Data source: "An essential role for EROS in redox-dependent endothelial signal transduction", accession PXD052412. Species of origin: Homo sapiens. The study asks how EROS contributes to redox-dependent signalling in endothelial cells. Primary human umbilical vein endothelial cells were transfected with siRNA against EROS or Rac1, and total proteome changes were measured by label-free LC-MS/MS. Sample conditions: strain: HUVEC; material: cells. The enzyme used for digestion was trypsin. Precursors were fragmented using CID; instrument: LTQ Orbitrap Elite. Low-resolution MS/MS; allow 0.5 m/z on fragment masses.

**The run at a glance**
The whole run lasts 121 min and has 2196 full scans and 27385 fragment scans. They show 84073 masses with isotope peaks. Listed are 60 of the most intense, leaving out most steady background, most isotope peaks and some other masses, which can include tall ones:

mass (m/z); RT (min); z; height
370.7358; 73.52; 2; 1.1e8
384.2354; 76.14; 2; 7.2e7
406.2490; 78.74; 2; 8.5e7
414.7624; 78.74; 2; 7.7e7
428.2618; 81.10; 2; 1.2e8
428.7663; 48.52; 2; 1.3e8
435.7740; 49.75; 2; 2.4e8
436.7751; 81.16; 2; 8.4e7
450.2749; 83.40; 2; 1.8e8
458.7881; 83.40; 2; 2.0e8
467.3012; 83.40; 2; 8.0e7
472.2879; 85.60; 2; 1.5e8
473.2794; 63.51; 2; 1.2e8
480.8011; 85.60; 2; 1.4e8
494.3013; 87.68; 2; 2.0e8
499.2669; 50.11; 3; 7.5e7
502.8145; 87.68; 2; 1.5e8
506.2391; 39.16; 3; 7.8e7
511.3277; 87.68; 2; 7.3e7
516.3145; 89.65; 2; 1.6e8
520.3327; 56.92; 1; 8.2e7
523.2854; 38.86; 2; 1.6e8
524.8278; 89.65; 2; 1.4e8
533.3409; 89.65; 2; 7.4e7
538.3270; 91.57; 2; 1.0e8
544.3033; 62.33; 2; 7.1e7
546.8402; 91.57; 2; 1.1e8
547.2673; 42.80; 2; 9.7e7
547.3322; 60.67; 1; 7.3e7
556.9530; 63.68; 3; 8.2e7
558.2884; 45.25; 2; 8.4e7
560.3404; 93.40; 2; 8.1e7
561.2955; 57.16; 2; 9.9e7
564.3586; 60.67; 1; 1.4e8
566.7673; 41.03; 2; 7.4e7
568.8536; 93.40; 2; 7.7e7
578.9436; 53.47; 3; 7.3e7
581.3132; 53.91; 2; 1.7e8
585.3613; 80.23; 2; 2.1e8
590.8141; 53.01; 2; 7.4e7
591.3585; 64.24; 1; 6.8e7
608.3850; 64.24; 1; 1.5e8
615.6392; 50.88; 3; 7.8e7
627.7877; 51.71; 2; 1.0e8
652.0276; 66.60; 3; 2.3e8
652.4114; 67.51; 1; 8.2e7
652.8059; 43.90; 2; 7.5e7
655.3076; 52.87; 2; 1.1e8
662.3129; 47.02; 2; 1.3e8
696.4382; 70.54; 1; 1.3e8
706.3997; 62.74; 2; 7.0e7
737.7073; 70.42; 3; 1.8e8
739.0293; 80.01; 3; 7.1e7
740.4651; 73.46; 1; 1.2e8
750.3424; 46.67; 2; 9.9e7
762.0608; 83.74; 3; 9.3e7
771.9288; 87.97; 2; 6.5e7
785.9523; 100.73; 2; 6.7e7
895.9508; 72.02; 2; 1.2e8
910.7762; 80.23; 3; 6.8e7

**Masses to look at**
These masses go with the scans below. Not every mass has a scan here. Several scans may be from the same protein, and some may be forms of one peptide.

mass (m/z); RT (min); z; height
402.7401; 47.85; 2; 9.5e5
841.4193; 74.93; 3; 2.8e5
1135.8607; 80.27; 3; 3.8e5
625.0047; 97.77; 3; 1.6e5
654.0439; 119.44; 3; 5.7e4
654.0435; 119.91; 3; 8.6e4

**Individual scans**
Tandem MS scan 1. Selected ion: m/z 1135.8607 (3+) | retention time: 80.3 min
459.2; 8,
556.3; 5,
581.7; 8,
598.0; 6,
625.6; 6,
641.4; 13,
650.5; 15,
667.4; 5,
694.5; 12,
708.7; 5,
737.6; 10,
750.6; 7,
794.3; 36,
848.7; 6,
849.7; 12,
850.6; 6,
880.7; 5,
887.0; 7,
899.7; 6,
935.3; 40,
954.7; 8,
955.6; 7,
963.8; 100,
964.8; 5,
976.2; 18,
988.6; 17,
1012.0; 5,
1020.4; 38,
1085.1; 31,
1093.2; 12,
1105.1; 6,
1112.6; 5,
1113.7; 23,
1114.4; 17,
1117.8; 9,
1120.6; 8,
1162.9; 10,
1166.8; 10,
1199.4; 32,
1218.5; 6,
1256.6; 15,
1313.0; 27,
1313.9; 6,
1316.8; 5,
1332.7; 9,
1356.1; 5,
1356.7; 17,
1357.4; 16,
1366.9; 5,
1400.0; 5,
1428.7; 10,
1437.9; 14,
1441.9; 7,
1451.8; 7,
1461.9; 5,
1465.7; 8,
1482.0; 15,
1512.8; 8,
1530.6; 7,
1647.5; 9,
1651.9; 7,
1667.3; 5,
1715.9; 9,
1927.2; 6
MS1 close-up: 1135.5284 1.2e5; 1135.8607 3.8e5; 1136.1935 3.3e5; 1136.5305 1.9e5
Candidate peptides:
* ISENSYSLDDLEIGPGQLSSSTFDSEKN(deam)ESR	0.65
* ISENSYSLDDLEIGPGQ(deam)LSSSTFDSEKNESR	0.15
* other	0.20
From: LIM domain and actin-binding protein 1 (LIMA1, Q9UHB6), if the peptide is right
Interpreted peaks under the best match: y12^2 or b6 = 694.5, y14^2 = 794.3, y15-H2O^2 or y15-NH3^2 = 849.7, y16^2 = 887.0, y17^2 = 935.3, y18^2 = 963.8, y19^2 = 1020.4, y20^2 = 1085.1, y9 = 1112.6, y22^2 = 1199.4, y23^2 = 1256.6, y24^2 or b25-H2O^2 = 1313.0, y25^2 = 1356.7, y26^2 = 1437.9, b27-H2O^2 = 1441.9, y27^2 = 1482.0, y15 = 1715.9

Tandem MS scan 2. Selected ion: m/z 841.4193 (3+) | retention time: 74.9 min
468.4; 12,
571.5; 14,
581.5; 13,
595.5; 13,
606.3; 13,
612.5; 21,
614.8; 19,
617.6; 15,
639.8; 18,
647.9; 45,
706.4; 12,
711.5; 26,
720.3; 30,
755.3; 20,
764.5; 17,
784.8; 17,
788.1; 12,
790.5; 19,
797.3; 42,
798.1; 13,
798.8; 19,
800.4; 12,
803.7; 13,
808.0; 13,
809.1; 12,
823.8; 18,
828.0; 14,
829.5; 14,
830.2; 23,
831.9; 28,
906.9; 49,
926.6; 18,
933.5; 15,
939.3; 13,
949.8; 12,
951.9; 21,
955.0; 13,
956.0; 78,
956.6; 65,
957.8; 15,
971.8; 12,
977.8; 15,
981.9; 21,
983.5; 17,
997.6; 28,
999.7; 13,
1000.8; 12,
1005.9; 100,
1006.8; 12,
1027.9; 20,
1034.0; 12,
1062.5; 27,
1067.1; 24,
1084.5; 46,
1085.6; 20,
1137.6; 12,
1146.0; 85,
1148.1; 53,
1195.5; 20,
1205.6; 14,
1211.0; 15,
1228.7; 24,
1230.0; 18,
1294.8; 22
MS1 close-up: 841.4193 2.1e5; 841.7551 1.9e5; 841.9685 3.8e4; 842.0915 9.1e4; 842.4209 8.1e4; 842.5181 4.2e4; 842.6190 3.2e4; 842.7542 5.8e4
Candidate peptides:
* IDGNLVVRPYTPISSDDDKGFVD	0.99
From: NADH-cytochrome b5 reductase 3 (CYB5R3, P00387)
Interpreted peaks: b6 = 612.5, b11^2 = 614.8, y12^2 = 647.9, b7 = 711.5, b13^2 = 720.3, b22^3 = 797.3, y16^2 = 906.9, y17^2 = 956.0, y9 = 997.6, y18^2 = 1005.9, y10 = 1084.5, y10 iso1 = 1085.6, b21^2 = 1146.0, y21^2 = 1148.1, b11 = 1228.7, y12 = 1294.8

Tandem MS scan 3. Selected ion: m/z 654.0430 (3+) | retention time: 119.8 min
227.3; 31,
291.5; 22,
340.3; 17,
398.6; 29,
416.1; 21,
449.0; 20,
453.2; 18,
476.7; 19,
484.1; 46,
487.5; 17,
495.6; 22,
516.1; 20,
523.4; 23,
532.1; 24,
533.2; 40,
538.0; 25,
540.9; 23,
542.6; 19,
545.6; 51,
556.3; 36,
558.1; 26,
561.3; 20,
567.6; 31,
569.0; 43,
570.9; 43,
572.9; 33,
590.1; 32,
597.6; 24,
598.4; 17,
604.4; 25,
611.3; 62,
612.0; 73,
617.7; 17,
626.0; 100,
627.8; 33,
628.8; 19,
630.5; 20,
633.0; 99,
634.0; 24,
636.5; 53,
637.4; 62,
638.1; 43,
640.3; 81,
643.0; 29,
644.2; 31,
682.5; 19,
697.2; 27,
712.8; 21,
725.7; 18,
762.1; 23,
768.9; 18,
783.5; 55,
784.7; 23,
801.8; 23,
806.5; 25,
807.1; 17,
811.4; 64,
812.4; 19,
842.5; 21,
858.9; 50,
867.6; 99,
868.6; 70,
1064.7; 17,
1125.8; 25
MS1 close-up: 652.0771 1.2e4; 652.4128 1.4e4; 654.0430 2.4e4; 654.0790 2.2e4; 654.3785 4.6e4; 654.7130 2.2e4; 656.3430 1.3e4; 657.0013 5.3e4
Candidate peptides:
* GDAAKLRALLWTPPPTPR	0.90
From: RBPJ-interacting and tubulin-associated protein 1 (RITA1, Q96K30)
Interpreted peaks: b9^2 = 449.0, y9^2 = 533.2, b6 = 556.3, y5 = 567.6, b8 = 783.5, b8 iso1 = 784.7, y15^2 = 858.9, y9 = 1064.7

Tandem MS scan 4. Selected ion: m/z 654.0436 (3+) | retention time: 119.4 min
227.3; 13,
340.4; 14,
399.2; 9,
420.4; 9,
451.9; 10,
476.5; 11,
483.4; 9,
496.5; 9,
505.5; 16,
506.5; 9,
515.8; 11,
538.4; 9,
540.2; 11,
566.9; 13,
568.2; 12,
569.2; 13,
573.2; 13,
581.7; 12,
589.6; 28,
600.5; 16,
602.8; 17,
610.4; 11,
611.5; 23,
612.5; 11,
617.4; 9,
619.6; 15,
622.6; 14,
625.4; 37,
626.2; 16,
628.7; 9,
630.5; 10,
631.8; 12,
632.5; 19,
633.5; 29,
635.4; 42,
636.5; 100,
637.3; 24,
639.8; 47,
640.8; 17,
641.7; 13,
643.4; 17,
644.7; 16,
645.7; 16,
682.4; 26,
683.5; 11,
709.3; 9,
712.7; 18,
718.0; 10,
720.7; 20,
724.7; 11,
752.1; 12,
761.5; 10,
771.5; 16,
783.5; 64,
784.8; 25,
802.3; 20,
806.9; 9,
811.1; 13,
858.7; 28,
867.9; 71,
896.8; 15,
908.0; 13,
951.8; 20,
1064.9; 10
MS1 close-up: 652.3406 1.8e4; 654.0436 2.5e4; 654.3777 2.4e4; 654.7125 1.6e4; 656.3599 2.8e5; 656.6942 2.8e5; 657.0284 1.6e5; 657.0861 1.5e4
Candidate peptides:
* GDAAKLRALLWTPPPTPR	0.80
* other	0.20
From: RBPJ-interacting and tubulin-associated protein 1 (RITA1, Q96K30), if the peptide is right
Interpreted peaks: b10^2 = 505.5, b6-H2O = 538.4, y10^2 or b11-H2O^2 = 589.6, y17^3 = 635.4, b7 = 712.7, b8 = 783.5, b9 = 896.8, y8 = 951.8, y9 = 1064.9

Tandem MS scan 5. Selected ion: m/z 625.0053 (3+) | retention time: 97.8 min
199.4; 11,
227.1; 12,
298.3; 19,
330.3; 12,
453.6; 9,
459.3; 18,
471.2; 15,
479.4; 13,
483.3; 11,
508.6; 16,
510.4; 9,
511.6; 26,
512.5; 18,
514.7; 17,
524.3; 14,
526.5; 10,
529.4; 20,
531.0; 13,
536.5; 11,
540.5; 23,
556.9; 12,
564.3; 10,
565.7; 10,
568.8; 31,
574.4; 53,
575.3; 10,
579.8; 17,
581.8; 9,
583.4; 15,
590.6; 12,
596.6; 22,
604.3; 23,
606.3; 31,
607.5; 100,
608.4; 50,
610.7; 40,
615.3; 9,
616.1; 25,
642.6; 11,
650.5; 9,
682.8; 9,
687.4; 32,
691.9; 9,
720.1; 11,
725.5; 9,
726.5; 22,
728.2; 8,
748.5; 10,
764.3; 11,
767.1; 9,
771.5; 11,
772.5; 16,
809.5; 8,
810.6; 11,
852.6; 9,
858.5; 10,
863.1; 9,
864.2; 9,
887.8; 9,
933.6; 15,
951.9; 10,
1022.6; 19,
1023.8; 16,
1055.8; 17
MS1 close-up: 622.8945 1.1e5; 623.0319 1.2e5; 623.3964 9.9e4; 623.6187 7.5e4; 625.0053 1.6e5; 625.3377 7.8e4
Candidate peptides:
* LLAEEAVTLDMLDLGAAK	0.90
From: ATP synthase F(1) complex subunit delta, mitochondrial (ATP5F1D, P30049)
Interpreted peaks: b3 = 298.3, y5 = 459.3, y6 = 574.4, y6 iso1 = 575.3, b12^2 or y13-H2O^2 = 650.5, y7 = 687.4, b7 = 726.5, b8-H2O = 809.5, b17^2 = 864.2, y9 = 933.6

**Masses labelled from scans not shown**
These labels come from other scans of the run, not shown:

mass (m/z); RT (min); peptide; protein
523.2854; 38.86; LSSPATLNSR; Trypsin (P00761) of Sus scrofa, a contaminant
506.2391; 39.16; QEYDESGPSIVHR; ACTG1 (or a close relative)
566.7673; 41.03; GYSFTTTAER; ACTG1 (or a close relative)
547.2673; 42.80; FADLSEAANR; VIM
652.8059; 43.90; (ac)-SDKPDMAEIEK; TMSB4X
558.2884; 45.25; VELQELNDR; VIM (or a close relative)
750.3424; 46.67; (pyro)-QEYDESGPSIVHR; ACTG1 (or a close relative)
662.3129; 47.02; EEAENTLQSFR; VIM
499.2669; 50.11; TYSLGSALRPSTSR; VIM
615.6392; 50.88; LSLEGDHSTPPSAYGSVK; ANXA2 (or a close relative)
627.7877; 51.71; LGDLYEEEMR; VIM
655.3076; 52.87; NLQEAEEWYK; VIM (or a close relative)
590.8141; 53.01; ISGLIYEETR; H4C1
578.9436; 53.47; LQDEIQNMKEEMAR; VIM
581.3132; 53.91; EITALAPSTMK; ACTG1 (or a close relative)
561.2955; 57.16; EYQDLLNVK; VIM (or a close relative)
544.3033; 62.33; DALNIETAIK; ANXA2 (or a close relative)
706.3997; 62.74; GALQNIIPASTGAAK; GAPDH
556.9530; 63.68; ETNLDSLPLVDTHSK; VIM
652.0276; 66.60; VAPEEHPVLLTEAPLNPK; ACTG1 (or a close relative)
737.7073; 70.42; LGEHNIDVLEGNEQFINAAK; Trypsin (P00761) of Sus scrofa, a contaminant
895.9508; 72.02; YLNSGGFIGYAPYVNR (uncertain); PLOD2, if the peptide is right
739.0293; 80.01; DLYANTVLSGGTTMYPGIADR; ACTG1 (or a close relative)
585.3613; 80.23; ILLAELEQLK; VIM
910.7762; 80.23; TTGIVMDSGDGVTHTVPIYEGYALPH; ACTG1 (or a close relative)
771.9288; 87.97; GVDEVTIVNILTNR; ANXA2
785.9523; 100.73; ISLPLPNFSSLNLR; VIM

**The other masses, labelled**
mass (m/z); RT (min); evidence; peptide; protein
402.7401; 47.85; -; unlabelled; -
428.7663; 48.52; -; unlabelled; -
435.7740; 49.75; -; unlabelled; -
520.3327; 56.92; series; probably an ethoxylated polymer, one of a series 44.026 Da apart in neutral mass; -
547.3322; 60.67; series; probably an ethoxylated polymer, one of a series 44.026 Da apart in neutral mass; -
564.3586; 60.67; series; probably an ethoxylated polymer, one of a series 44.026 Da apart in neutral mass; -
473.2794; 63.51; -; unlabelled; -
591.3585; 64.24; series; probably an ethoxylated polymer, one of a series 44.026 Da apart in neutral mass; -
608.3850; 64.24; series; probably an ethoxylated polymer, one of a series 44.026 Da apart in neutral mass; -
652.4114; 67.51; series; probably an ethoxylated polymer, one of a series 44.026 Da apart in neutral mass; -
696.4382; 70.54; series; probably an ethoxylated polymer, one of a series 44.026 Da apart in neutral mass; -
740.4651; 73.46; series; probably an ethoxylated polymer, one of a series 44.026 Da apart in neutral mass; -
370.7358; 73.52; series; probably an ethoxylated polymer, one of a series 44.026 Da apart in neutral mass; -
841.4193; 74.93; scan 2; IDGNLVVRPYTPISSDDDKGFVD; CYB5R3
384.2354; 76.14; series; probably an ethoxylated polymer, one of a series 44.026 Da apart in neutral mass; -
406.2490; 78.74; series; probably an ethoxylated polymer, one of a series 44.026 Da apart in neutral mass; -
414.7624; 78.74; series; probably an ethoxylated polymer, one of a series 44.026 Da apart in neutral mass; -
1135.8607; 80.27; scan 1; ISENSYSLDDLEIGPGQLSSSTFDSEKN(deam)ESR (uncertain); LIMA1, if the peptide is right
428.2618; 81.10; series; probably an ethoxylated polymer, one of a series 44.026 Da apart in neutral mass; -
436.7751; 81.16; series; probably an ethoxylated polymer, one of a series 44.026 Da apart in neutral mass; -
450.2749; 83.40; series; probably an ethoxylated polymer, one of a series 44.026 Da apart in neutral mass; -
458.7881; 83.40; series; probably an ethoxylated polymer, one of a series 44.026 Da apart in neutral mass; -
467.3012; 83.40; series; probably an ethoxylated polymer, one of a series 44.026 Da apart in neutral mass; -
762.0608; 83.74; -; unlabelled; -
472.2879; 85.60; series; probably an ethoxylated polymer, one of a series 44.026 Da apart in neutral mass; -
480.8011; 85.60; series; probably an ethoxylated polymer, one of a series 44.026 Da apart in neutral mass; -
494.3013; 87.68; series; probably an ethoxylated polymer, one of a series 44.026 Da apart in neutral mass; -
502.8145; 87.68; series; probably an ethoxylated polymer, one of a series 44.026 Da apart in neutral mass; -
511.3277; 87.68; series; probably an ethoxylated polymer, one of a series 44.026 Da apart in neutral mass; -
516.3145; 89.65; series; probably an ethoxylated polymer, one of a series 44.026 Da apart in neutral mass; -
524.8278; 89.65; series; probably an ethoxylated polymer, one of a series 44.026 Da apart in neutral mass; -
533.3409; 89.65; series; probably an ethoxylated polymer, one of a series 44.026 Da apart in neutral mass; -
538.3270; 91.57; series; probably an ethoxylated polymer, one of a series 44.026 Da apart in neutral mass; -
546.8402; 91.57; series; probably an ethoxylated polymer, one of a series 44.026 Da apart in neutral mass; -
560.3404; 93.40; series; probably an ethoxylated polymer, one of a series 44.026 Da apart in neutral mass; -
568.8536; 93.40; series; probably an ethoxylated polymer, one of a series 44.026 Da apart in neutral mass; -
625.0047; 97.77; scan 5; LLAEEAVTLDMLDLGAAK; ATP5F1D
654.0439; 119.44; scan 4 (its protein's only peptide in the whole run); GDAAKLRALLWTPPPTPR (uncertain); RITA1, if the peptide is right (rests on one peptide)
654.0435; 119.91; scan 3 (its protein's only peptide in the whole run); GDAAKLRALLWTPPPTPR; RITA1 (rests on one peptide)